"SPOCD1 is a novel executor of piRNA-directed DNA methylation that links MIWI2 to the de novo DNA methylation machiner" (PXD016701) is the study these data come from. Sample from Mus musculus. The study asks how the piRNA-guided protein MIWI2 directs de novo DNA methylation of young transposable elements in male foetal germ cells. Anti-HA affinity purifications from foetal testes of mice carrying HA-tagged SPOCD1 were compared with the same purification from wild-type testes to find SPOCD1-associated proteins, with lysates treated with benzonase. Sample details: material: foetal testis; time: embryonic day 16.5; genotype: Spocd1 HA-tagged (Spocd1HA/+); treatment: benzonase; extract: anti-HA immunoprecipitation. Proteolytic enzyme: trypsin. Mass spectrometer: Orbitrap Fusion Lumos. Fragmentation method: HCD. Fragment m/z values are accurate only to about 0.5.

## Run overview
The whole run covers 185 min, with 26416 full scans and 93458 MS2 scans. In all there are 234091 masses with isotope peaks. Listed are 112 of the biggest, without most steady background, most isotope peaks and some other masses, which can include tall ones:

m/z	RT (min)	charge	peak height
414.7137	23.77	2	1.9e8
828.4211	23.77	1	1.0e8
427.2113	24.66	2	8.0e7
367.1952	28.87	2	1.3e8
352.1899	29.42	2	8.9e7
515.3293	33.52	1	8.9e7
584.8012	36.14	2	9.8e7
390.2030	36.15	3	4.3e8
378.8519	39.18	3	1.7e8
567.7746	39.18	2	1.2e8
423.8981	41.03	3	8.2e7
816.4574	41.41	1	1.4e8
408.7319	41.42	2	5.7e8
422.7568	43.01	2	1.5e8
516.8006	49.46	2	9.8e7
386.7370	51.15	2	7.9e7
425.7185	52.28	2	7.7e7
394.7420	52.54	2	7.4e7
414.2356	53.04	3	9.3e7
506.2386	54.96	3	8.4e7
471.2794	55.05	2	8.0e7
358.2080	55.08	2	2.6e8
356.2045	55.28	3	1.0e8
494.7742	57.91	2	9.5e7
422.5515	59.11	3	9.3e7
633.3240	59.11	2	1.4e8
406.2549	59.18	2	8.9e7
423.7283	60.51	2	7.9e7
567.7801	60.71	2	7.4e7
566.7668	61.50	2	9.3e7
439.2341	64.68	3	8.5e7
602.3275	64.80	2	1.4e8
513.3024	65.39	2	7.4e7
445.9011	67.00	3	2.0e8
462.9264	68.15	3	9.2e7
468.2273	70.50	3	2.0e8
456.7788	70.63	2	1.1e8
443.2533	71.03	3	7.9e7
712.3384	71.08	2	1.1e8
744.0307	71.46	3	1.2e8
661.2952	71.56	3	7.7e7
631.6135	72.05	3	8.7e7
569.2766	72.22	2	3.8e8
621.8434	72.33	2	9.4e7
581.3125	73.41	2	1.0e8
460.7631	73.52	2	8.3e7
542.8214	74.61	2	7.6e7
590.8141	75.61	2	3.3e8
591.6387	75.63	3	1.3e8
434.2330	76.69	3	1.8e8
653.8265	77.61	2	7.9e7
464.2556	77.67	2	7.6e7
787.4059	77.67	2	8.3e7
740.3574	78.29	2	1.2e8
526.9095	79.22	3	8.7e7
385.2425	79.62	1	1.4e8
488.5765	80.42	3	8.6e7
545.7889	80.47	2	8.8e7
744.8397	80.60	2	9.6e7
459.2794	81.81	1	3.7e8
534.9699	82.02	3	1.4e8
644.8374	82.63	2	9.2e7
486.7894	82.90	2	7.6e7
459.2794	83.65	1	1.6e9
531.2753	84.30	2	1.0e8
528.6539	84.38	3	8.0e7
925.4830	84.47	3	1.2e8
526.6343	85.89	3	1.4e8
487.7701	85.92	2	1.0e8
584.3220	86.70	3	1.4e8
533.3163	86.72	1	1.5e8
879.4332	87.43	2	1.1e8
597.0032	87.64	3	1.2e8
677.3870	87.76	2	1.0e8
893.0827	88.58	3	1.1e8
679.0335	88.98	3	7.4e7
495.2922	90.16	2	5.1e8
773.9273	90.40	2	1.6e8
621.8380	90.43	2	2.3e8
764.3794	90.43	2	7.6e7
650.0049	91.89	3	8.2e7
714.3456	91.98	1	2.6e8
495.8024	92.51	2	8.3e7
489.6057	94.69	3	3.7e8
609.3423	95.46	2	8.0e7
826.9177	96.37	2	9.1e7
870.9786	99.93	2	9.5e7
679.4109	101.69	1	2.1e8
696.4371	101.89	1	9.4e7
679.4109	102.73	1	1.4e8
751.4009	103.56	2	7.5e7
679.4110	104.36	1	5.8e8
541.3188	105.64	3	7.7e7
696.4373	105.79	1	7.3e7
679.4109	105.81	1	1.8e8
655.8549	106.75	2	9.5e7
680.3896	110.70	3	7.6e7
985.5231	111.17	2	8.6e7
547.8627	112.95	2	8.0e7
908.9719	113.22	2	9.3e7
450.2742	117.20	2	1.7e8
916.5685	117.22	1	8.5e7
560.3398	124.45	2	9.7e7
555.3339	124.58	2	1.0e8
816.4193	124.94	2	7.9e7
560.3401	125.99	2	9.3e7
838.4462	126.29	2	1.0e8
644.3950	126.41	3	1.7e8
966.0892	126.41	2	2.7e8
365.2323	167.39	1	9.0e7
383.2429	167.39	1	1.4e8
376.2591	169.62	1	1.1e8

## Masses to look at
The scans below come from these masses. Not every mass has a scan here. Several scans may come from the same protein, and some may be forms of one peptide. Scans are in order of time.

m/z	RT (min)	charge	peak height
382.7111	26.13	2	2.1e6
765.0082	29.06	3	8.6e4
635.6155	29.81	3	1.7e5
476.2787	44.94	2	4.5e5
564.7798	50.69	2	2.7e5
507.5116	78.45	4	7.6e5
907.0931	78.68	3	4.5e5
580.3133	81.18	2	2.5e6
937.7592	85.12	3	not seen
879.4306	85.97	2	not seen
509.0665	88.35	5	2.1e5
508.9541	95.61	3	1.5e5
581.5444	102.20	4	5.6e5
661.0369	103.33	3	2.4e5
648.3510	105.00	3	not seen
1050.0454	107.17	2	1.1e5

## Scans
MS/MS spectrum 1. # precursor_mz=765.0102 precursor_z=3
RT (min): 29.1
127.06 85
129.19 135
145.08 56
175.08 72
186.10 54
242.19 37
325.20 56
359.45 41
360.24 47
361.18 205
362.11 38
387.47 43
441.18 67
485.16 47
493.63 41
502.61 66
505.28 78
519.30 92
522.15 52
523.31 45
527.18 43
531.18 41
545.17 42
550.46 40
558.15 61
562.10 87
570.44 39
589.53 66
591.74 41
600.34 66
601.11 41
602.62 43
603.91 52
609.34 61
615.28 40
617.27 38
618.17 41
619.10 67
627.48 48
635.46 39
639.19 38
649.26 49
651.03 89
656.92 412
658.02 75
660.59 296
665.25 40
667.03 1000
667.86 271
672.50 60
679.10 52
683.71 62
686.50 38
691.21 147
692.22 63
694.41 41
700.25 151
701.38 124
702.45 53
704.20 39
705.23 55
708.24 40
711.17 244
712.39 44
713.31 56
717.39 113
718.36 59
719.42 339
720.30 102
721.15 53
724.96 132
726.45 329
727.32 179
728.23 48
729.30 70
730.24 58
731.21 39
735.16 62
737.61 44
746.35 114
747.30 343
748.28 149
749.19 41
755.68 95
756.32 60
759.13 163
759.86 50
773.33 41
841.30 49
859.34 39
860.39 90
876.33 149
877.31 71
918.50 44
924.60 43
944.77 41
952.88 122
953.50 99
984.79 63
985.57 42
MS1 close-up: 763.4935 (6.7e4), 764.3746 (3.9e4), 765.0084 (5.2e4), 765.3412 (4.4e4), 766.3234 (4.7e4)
Peak annotations:
519.30 y4
691.21 y6 +GD
876.33 y8 +GQ
660.59 y12²⁺
717.39 y14²⁺ +GG
860.39 y17²⁺ +GTQ
952.88 y20²⁺ +GGA
726.45 y23³⁺ +SGK
700.25 b16-NH3²⁺ or b16-H2O²⁺
692.22 y6 iso1
877.31 y8 iso1
Likeliest peptide: DSGKGGAGTQGGDEAQGQGDDRTK with an M+1 precursor
Assignment confidence: 0.99

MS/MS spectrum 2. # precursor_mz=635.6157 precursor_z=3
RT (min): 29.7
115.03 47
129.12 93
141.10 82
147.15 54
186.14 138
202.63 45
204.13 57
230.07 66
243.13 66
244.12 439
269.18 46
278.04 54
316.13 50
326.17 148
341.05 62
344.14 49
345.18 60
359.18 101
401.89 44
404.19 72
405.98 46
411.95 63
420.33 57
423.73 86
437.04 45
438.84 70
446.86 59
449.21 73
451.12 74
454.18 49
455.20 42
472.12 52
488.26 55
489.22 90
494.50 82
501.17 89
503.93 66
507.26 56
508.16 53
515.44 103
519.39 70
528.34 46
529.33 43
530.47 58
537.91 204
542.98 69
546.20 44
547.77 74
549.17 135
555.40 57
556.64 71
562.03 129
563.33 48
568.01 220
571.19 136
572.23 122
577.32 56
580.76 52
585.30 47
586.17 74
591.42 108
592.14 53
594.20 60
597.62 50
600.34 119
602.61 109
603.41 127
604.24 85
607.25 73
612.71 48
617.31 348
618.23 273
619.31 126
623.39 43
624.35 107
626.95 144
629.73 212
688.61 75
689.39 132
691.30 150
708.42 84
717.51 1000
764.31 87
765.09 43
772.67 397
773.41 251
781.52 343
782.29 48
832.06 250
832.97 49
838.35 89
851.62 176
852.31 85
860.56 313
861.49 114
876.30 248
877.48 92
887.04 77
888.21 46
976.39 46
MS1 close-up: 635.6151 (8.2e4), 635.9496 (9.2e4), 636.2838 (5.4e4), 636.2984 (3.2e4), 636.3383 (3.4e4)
Peak annotations:
147.15 y1 +K
404.19 y3 +RT
519.39 y4 +D
691.30 y6 +GD
876.30 y8 +GQ
602.61 y11²⁺ +EAQ
717.51 y14²⁺ +GGD
781.52 y15²⁺ +Q
832.06 y16²⁺ +T
860.56 y17²⁺ +G
115.03 b2 +GG
186.14 b3 +A
243.13 b4 +G
344.14 b5 +T
472.12 b6 +Q
586.17 b8 +GG
129.12 y1-H2O
326.17 b5-H2O
501.17 y4-H2O or a7
629.73 p-H2O³⁺
877.48 y8 iso1
Likeliest peptide: GGAGTQGGDEAQGQGDDRTK
Assignment confidence: 0.99

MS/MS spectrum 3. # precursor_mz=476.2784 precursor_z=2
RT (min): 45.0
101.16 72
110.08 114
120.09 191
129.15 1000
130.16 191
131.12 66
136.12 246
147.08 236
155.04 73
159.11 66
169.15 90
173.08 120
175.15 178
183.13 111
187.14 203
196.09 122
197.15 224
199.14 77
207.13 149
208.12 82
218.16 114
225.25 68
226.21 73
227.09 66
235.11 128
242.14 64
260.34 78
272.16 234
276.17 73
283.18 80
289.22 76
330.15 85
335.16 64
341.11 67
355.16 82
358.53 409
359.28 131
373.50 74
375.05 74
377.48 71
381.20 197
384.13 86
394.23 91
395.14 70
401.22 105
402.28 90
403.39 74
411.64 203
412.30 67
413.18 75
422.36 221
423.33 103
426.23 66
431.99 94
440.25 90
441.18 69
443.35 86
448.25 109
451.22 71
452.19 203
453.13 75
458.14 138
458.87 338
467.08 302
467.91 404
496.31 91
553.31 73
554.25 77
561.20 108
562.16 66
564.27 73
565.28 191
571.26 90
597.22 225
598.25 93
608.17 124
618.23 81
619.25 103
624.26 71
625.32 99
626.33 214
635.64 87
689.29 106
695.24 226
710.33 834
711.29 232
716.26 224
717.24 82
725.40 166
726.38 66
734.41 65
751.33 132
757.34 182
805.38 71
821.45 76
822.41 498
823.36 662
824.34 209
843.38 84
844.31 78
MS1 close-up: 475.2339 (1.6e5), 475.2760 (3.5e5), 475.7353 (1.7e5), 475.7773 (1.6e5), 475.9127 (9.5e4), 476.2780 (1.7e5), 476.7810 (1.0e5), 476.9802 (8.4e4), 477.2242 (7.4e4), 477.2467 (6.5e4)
Peak annotations:
147.08 y1 +K
218.16 y2 +A
381.20 y3 +Y
496.31 y4 +D
597.22 y5 +T
710.33 y6 +I
823.36 y7 +I
412.30 y7²⁺
242.14 b2 +KI
355.16 b3 +I
571.26 b5 +TD
734.41 b6 +Y
129.15 y1-H2O
225.25 b2-NH3
553.31 b5-H2O
554.25 b5-NH3
101.16 a1
467.08 p-H2O²⁺
136.12 Imm-Y
598.25 y5 iso1
711.29 y6 iso1
824.34 y7 iso1
Likeliest peptide: KIITDYAK
Assignment confidence: 0.99

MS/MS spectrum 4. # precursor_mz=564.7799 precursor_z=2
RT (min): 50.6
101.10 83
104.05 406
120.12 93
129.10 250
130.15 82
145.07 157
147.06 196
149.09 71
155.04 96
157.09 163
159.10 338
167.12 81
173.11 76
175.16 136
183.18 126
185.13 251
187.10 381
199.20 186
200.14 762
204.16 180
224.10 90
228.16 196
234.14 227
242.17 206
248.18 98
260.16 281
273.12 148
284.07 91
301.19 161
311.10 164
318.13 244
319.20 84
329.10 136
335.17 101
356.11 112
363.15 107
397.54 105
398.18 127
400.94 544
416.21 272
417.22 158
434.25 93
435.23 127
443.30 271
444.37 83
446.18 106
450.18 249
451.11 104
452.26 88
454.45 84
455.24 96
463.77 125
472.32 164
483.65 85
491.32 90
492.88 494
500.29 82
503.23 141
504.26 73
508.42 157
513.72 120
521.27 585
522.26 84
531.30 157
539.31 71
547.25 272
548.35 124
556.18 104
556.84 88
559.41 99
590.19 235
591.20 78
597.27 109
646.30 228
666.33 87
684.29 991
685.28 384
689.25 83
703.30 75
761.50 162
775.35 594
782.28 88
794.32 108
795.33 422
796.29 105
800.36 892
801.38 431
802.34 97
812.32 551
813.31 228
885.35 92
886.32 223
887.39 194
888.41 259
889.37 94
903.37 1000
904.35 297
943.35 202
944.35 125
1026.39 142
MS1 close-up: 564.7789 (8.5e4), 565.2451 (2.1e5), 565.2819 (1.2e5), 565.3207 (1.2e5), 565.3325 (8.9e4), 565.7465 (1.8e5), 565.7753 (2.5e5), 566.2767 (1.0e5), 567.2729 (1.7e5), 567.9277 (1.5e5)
Peak annotations:
147.06 y1 +K
539.31 y5
800.36 y8 +SSS
400.94 y8²⁺
228.16 b2 +[Acetyl]-GQ
329.10 b3 +T
416.21 b4 +S
503.23 b5 +S
590.19 b6 +S
885.35 b9 +TPP
129.10 y1-H2O
311.10 b3-H2O
398.18 b4-H2O
200.14 a2
301.19 a3
591.20 b6 iso1
801.38 y8 iso1
Likeliest peptide: [Acetyl]-GQTSSSTPPPK
Assignment confidence: 0.50
Lower-ranked matches: EGGGPDGLDALK, probability 0.20
More than one sequence is compatible with the scan.

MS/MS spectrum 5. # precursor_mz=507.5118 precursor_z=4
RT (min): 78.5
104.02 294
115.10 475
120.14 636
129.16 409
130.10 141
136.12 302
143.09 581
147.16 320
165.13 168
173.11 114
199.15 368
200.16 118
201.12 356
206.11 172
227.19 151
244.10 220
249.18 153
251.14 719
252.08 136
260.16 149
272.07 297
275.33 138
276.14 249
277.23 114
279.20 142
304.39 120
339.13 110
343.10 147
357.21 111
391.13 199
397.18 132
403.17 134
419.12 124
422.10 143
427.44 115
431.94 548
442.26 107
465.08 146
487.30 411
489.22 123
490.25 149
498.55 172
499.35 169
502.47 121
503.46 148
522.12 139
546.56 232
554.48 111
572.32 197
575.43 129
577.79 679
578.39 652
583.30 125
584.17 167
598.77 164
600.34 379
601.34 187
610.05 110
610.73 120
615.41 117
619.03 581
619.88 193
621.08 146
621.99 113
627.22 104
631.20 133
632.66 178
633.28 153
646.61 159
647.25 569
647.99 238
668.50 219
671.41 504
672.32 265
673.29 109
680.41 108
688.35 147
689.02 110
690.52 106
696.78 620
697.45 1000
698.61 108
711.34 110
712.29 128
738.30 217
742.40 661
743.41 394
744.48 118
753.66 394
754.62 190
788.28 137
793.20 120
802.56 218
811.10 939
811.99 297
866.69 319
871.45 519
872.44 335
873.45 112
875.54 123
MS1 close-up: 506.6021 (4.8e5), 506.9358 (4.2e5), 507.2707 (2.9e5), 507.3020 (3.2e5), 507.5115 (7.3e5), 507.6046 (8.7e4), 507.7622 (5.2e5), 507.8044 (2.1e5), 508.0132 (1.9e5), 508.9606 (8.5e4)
Peak annotations:
147.16 y1 +K
275.33 y2 +K
422.10 y3 +F
575.43 y9²⁺
619.03 y10²⁺ +S
668.50 y11²⁺ +V
696.78 y12²⁺ +G
753.66 y13²⁺ +I
811.10 y14²⁺ +D
279.20 b2 +MF
522.12 b4 +QD
129.16 y1-H2O
251.14 a2
104.02 Imm-M
120.14 Imm-F
Likeliest peptide: MFQDIGVSKDLNEQFKK
Assignment confidence: 0.99

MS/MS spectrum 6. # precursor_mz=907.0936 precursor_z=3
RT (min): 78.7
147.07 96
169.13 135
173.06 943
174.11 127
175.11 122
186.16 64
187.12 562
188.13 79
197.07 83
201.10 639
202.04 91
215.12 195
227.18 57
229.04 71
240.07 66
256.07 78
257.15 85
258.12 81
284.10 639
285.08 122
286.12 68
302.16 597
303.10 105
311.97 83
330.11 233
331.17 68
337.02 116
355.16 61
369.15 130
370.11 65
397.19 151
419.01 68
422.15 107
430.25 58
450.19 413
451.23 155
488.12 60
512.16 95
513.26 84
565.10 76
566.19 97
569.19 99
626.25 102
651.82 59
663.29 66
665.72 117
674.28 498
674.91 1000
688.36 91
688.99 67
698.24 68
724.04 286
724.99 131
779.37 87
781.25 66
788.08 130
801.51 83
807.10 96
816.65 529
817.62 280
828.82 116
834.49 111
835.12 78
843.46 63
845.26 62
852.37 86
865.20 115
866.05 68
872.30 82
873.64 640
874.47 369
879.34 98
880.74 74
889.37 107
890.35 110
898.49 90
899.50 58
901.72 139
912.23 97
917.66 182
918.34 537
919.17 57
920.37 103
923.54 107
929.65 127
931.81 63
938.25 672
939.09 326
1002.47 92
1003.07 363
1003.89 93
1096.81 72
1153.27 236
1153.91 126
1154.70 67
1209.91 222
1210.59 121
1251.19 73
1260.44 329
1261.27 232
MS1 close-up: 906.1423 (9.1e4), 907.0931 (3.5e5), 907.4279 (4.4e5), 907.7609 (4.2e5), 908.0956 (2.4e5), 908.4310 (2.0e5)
Peak annotations:
450.19 y4
565.10 y5 +D
781.25 y7 +SE
852.37 y8 +A
674.28 y12²⁺
724.04 y13²⁺ +V
788.08 y14²⁺ +Q
816.65 y15²⁺ +G
873.64 y16²⁺ +N
938.25 y17²⁺ +E
1002.47 y18²⁺ +E
1153.27 y21²⁺ +DGE
1209.91 y22²⁺ +L
1260.44 y23²⁺ +T
201.10 b2 +SL
302.16 b3 +T
845.26 b8
1251.19 y23-H2O²⁺
284.10 b3-H2O
397.19 b4-H2O
512.16 b5-H2O
698.24 b7-H2O
173.06 a2
688.36 a7
569.19 b6-H2O or y10²⁺
451.23 y4 iso1
Likeliest peptide: SLTLDGEEENGQVPLREASEDTSSR
Assignment confidence: 0.99

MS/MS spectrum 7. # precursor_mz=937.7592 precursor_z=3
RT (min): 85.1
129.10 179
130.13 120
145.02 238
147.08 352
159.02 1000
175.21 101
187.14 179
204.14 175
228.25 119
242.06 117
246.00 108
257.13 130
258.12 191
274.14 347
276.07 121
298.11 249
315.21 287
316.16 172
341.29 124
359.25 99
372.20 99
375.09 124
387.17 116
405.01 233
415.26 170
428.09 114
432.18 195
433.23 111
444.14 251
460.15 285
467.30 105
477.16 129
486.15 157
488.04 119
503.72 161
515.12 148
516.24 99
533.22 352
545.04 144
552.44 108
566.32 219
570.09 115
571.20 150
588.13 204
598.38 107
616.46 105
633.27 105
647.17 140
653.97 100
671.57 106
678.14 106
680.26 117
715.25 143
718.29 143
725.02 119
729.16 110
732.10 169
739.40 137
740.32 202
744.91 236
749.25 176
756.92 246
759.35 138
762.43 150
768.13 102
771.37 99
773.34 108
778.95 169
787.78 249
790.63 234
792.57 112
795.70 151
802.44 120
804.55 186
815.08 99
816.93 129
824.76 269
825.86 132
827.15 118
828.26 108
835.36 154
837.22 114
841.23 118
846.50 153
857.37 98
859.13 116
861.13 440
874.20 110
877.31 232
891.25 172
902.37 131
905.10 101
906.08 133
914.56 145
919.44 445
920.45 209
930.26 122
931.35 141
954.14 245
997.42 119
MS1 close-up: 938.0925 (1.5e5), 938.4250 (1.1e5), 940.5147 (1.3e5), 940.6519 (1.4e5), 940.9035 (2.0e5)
Peak annotations:
147.08 y1 +K
276.07 y2 +E
533.22 y5 +GAE
749.25 y7 +TD
740.32 y13²⁺
804.55 y14²⁺ +Q
861.13 y15²⁺ +I
954.14 y17²⁺ +GE
997.42 y18²⁺ +S
145.02 b2 +SG
274.14 b3 +E
460.15 b4 +W
588.13 b5 +Q
129.10 y1-H2O
387.17 y3-H2O
571.20 b5-NH3
877.31 y8 or a8
159.02 Imm-W
Likeliest peptide: SGEWQETSGEIQWVSTEKTDGAEEK
Assignment confidence: 0.99

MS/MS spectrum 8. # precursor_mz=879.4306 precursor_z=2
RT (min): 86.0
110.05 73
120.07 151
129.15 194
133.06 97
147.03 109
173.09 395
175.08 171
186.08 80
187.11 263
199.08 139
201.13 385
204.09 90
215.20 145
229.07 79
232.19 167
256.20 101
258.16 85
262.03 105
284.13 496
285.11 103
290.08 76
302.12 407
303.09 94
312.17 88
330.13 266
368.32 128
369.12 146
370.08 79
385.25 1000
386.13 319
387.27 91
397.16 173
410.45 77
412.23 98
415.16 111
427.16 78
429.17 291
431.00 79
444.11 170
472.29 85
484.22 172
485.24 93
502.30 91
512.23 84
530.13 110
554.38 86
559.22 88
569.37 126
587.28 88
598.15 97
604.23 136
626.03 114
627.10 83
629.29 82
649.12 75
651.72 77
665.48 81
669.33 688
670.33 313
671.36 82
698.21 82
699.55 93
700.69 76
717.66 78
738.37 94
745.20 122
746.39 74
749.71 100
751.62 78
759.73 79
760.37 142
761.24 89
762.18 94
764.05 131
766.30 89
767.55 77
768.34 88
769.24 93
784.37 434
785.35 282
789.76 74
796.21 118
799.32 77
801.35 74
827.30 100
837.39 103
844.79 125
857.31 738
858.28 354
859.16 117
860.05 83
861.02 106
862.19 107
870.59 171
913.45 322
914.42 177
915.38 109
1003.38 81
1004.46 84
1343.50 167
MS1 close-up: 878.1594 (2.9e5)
Peak annotations:
175.08 y1 +R
385.25 y3 +PL
484.22 y4 +V
669.33 y6 +GQ
784.37 y7 +N[Deamidated]
913.45 y8 +E
1343.50 y12
201.13 b2 +SL
302.12 b3 +T
415.16 b4 +L
530.13 b5 +D
587.28 b6 +G
766.30 y7-H2O
284.13 b3-H2O
397.16 b4-H2O
512.23 b5-H2O
698.21 b7-H2O
827.30 b8-H2O
173.09 a2
502.30 a5
559.22 a6
870.59 p-H2O²⁺
386.13 y3 iso1
670.33 y6 iso1
785.35 y7 iso1
914.42 y8 iso1
Likeliest peptide: SLTLDGEEEN[Deamidated]GQVPLR
Assignment confidence: 0.95

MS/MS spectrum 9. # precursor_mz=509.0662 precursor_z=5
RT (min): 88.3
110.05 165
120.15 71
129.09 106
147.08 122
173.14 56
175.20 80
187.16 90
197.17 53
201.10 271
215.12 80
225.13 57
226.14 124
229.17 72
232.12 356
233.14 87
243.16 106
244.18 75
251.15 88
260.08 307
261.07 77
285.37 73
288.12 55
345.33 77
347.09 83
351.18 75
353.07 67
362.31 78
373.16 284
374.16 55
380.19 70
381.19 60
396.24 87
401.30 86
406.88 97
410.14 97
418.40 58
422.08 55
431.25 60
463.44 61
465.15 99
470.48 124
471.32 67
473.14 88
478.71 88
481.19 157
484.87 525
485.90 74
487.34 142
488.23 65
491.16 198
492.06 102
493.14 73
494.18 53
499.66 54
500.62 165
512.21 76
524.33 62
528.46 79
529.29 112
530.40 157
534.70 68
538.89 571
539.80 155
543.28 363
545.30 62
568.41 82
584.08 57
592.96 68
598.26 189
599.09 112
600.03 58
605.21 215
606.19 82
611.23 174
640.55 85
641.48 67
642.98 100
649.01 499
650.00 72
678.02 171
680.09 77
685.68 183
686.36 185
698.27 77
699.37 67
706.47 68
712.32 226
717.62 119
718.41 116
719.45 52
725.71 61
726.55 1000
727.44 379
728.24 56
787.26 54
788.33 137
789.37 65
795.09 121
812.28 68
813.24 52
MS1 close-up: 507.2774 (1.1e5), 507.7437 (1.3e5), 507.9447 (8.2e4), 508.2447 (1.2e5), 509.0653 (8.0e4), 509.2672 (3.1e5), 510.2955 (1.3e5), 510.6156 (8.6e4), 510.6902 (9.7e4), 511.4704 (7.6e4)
Peak annotations:
175.20 y1 +R
288.12 y2 +L
401.30 y3 +L
698.27 y5 +C[Carbamidomethyl]H
406.88 y6²⁺ +N
678.02 y11²⁺
726.55 y12²⁺ +P
484.87 y12³⁺
795.09 y13²⁺ +H
611.23 y15³⁺ +EL
260.08 b2 +C[Carbamidomethyl]V
373.16 b3 +L
598.26 b5 +PQ
232.12 a2
649.01 y16³⁺ or y10²⁺
110.05 Imm-H
374.16 b3 iso1
Likeliest peptide: C[Carbamidomethyl]VLPQLELHPGLEDKNC[Carbamidomethyl]HLLR
Assignment confidence: 0.99

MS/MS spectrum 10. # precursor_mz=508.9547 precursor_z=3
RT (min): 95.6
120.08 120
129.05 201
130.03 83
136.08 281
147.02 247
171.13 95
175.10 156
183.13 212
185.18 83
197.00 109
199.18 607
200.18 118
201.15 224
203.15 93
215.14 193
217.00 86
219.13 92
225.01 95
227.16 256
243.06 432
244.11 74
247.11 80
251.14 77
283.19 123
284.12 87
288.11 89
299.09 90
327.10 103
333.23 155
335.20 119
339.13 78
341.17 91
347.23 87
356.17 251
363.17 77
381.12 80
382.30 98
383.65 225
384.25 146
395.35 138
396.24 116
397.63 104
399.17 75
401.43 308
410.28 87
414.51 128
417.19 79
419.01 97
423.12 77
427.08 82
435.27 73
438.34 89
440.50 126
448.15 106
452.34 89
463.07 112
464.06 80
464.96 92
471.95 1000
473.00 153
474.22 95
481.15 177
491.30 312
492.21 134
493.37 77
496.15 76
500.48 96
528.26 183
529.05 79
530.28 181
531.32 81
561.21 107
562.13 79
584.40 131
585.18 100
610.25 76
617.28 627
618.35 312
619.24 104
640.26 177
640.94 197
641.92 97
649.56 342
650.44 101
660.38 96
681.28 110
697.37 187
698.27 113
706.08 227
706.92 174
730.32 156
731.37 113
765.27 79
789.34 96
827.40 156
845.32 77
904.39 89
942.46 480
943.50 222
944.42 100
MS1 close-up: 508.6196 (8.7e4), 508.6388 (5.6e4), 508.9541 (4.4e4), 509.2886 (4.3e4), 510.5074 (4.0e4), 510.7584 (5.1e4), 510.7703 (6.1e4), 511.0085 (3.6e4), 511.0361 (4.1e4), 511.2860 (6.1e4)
Peak annotations:
175.10 y1 +R
288.11 y2 +L
401.43 y3 +I
530.28 y4 +E
617.28 y5 +S
730.32 y6 +L
827.40 y7 +P
414.51 y7²⁺
327.10 b2 +YY
584.40 b4 +KE
697.37 b5 +I
397.63 b6²⁺ +P
299.09 a2
136.08 Imm-Y
531.32 y4 iso1
618.35 y5 iso1
Likeliest peptide: YYKEIPLSEILR with an M+1 precursor
Assignment confidence: 0.99

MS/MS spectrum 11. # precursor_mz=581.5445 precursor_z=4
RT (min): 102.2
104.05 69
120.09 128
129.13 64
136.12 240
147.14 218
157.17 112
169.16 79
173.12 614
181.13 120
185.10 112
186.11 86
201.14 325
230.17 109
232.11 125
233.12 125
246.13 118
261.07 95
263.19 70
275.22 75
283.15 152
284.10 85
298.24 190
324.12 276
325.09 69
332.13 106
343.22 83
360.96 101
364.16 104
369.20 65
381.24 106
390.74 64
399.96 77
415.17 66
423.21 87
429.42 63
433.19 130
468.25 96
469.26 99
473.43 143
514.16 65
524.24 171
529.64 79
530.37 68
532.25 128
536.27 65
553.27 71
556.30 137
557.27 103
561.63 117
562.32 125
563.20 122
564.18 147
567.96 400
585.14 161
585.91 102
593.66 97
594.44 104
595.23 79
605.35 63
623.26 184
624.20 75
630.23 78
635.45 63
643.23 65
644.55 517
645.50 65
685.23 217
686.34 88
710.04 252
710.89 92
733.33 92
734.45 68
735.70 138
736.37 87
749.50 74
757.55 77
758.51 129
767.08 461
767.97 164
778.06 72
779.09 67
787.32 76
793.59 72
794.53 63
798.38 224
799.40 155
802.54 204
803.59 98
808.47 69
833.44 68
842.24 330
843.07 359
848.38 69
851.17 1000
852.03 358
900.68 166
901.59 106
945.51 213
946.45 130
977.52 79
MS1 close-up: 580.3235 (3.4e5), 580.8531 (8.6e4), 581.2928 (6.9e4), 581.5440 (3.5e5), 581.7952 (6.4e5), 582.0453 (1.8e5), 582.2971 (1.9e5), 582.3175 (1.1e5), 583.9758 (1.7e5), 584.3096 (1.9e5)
Peak annotations:
147.14 y1 +K
275.22 y2 +K
469.26 y4 +GH
556.30 y5 +S
685.23 y6 +E
343.22 y6²⁺
798.38 y7 +L
945.51 y8 +F
473.43 y8²⁺
644.55 y11²⁺ +TQL
710.04 y12²⁺ +M
767.08 y13²⁺ +N
802.54 y14²⁺ +A
851.17 y15²⁺ +P
567.96 y15³⁺
900.68 y16²⁺ +V
201.14 b2 +SL
364.16 b3 +Y
524.24 b4 +C[Carbamidomethyl]
623.26 b5 +V
129.13 y1-H2O
605.35 b5-H2O
173.12 a2
104.05 Imm-M
120.09 Imm-F
136.12 Imm-Y
624.20 b5 iso1
686.34 y6 iso1
946.45 y8 iso1
Likeliest peptide: SLYC[Carbamidomethyl]VPANMTQLFLESGHKK
Assignment confidence: 0.99

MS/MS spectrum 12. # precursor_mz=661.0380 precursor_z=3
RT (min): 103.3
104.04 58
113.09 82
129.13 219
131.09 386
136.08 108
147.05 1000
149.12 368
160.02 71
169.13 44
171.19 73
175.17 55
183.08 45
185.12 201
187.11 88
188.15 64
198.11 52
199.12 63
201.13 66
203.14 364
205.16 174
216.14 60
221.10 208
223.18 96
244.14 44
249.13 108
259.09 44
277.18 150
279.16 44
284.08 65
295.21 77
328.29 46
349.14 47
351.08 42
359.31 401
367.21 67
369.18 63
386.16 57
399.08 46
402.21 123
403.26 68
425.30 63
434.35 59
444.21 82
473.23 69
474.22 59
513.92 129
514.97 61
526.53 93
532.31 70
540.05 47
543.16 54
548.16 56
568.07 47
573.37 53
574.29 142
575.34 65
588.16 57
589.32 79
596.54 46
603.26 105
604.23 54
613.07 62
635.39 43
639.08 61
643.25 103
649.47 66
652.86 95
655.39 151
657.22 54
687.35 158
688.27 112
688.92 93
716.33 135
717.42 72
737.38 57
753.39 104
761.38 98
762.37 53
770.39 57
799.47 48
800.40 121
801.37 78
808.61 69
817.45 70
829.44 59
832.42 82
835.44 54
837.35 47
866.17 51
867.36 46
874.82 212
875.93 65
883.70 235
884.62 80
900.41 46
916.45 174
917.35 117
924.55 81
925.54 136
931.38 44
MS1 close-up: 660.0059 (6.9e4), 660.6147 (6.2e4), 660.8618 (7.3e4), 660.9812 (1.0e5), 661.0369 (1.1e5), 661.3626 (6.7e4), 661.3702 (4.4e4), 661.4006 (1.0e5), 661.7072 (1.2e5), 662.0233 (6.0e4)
Peak annotations:
147.05 y1 +K
402.21 y4 +PTG
473.23 y5 +A
574.29 y6 +T
687.35 y7 +L
800.40 y8 +L
799.47 y16²⁺
883.70 y18²⁺ +PA
216.14 b2 +QS
187.11 y2-NH3
837.35 b9-NH3
575.34 y6 iso1
801.37 y8 iso1
Likeliest peptide: QSPAGVDKAVEVLLTAPTGK
Assignment confidence: 0.98

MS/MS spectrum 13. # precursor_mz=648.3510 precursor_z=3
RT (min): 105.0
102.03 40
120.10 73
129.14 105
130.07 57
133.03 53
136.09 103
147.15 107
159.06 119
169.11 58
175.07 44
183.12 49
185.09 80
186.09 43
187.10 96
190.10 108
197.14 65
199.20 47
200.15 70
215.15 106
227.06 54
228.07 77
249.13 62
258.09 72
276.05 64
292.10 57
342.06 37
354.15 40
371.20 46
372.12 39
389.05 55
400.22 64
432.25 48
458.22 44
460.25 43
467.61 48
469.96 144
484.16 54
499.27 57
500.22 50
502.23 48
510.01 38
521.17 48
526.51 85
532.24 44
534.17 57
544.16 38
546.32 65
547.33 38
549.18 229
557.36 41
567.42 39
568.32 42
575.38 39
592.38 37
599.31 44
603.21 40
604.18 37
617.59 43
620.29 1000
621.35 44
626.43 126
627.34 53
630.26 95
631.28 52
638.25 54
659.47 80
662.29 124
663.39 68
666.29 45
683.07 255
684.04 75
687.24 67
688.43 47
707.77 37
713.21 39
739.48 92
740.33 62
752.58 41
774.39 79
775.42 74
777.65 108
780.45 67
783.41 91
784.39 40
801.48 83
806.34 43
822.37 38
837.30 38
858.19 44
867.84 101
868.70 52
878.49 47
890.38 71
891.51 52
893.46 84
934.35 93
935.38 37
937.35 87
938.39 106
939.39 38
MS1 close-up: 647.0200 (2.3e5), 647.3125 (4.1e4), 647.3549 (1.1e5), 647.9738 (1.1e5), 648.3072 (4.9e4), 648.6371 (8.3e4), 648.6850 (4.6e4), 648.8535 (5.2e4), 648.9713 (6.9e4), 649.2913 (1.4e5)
Peak annotations:
147.15 y1 +K
276.05 y2 +E
502.23 y4 +IL
662.29 y5 +C[Carbamidomethyl]
937.35 y7 +C[Carbamidomethyl]D
568.32 b5
780.45 b7 +DP
893.46 b8 +I
129.14 y1-H2O
663.39 y5 iso1
Likeliest peptide: NLVKLDPILC[Carbamidomethyl]DC[Carbamidomethyl]ILEK
Assignment confidence: 0.99

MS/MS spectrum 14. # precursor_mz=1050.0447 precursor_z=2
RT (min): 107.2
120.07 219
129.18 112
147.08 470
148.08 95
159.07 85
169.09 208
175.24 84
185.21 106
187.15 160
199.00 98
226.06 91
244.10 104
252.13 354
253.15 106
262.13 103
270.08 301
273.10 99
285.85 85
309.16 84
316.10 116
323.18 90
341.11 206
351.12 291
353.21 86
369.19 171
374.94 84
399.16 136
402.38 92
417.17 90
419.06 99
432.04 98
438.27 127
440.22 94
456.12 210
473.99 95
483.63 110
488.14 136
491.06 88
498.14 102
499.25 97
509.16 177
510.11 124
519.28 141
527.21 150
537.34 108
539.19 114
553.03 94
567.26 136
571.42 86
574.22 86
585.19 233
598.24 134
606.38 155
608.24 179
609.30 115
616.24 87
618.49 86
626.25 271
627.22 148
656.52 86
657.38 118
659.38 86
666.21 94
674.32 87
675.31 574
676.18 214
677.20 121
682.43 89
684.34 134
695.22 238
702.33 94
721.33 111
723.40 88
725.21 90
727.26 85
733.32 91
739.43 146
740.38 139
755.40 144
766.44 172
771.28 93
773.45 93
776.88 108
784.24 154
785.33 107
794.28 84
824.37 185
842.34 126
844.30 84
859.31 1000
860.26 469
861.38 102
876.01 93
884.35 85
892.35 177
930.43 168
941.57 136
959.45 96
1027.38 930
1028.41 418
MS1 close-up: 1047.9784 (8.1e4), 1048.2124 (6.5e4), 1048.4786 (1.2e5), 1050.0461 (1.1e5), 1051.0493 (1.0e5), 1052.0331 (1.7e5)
Peak annotations:
147.08 y1 +K
244.10 y2 +P
675.31 y6
859.31 y8 +PS
930.43 y9 +A
1027.38 y10 +P
187.15 b2 +SV
702.33 b7
959.45 b10 +SAV
169.09 b2-H2O
316.10 b3-H2O
585.19 b6-H2O
684.34 b7-H2O
771.28 b8-H2O
941.57 b10-H2O
159.07 a2
674.32 a7
842.34 b9-H2O or y8-NH3
120.07 Imm-F
676.18 y6 iso1
860.26 y8 iso1
1028.41 y10 iso1
Likeliest peptide: SVFPATVSAVLPAPSPC[Carbamidomethyl]SSPK
Assignment confidence: 0.99

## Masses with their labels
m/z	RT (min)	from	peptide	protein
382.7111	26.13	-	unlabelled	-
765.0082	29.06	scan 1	DSGKGGAGTQGGDEAQGQGDDRTK with an M+1 precursor	Trim56
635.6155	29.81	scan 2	GGAGTQGGDEAQGQGDDRTK	Trim56
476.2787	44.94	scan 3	KIITDYAK	Eif2d
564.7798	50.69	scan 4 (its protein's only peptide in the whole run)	[Acetyl]-GQTSSSTPPPK (uncertain)	RIKEN cDNA 9930111J21 gene 1 (Q5SVP0), if the peptide is right (rests on one peptide)
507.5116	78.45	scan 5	MFQDIGVSKDLNEQFKK	Cul1
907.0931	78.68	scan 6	SLTLDGEEENGQVPLREASEDTSSR	Eif2d
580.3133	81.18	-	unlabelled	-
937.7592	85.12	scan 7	SGEWQETSGEIQWVSTEKTDGAEEK	Wapl
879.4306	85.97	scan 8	SLTLDGEEEN[Deamidated]GQVPLR	Eif2d
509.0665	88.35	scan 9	C[Carbamidomethyl]VLPQLELHPGLEDKNC[Carbamidomethyl]HLLR	Trim56
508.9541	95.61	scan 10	YYKEIPLSEILR with an M+1 precursor	Prkd3
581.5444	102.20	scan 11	SLYC[Carbamidomethyl]VPANMTQLFLESGHKK	Eif2d
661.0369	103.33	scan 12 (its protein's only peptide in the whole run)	QSPAGVDKAVEVLLTAPTGK	Helb (rests on one peptide)
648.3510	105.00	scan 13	NLVKLDPILC[Carbamidomethyl]DC[Carbamidomethyl]ILEK	Eif2d
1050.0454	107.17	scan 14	SVFPATVSAVLPAPSPC[Carbamidomethyl]SSPK	Prkd3

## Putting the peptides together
- Scans 1, 2 and 9: 3 peptides of E3 ubiquitin-protein ligase TRIM56 (Trim56, Q80VI1). These scans cover residues 347-367 and 379-402 of its 734 residues.
- Scans 3, 6, 8, 11 and 13: 5 peptides of Eukaryotic translation initiation factor 2D (Eif2d, Q61211). These scans cover residues 211-235, 370-389, 400-407 and 418-433 of its 570 residues.
- Scans 10 and 14: 2 peptides of Serine/threonine-protein kinase D3 (Prkd3, Q8K1Y2). These scans cover residues 13-33 and 456-467 of its 889 residues.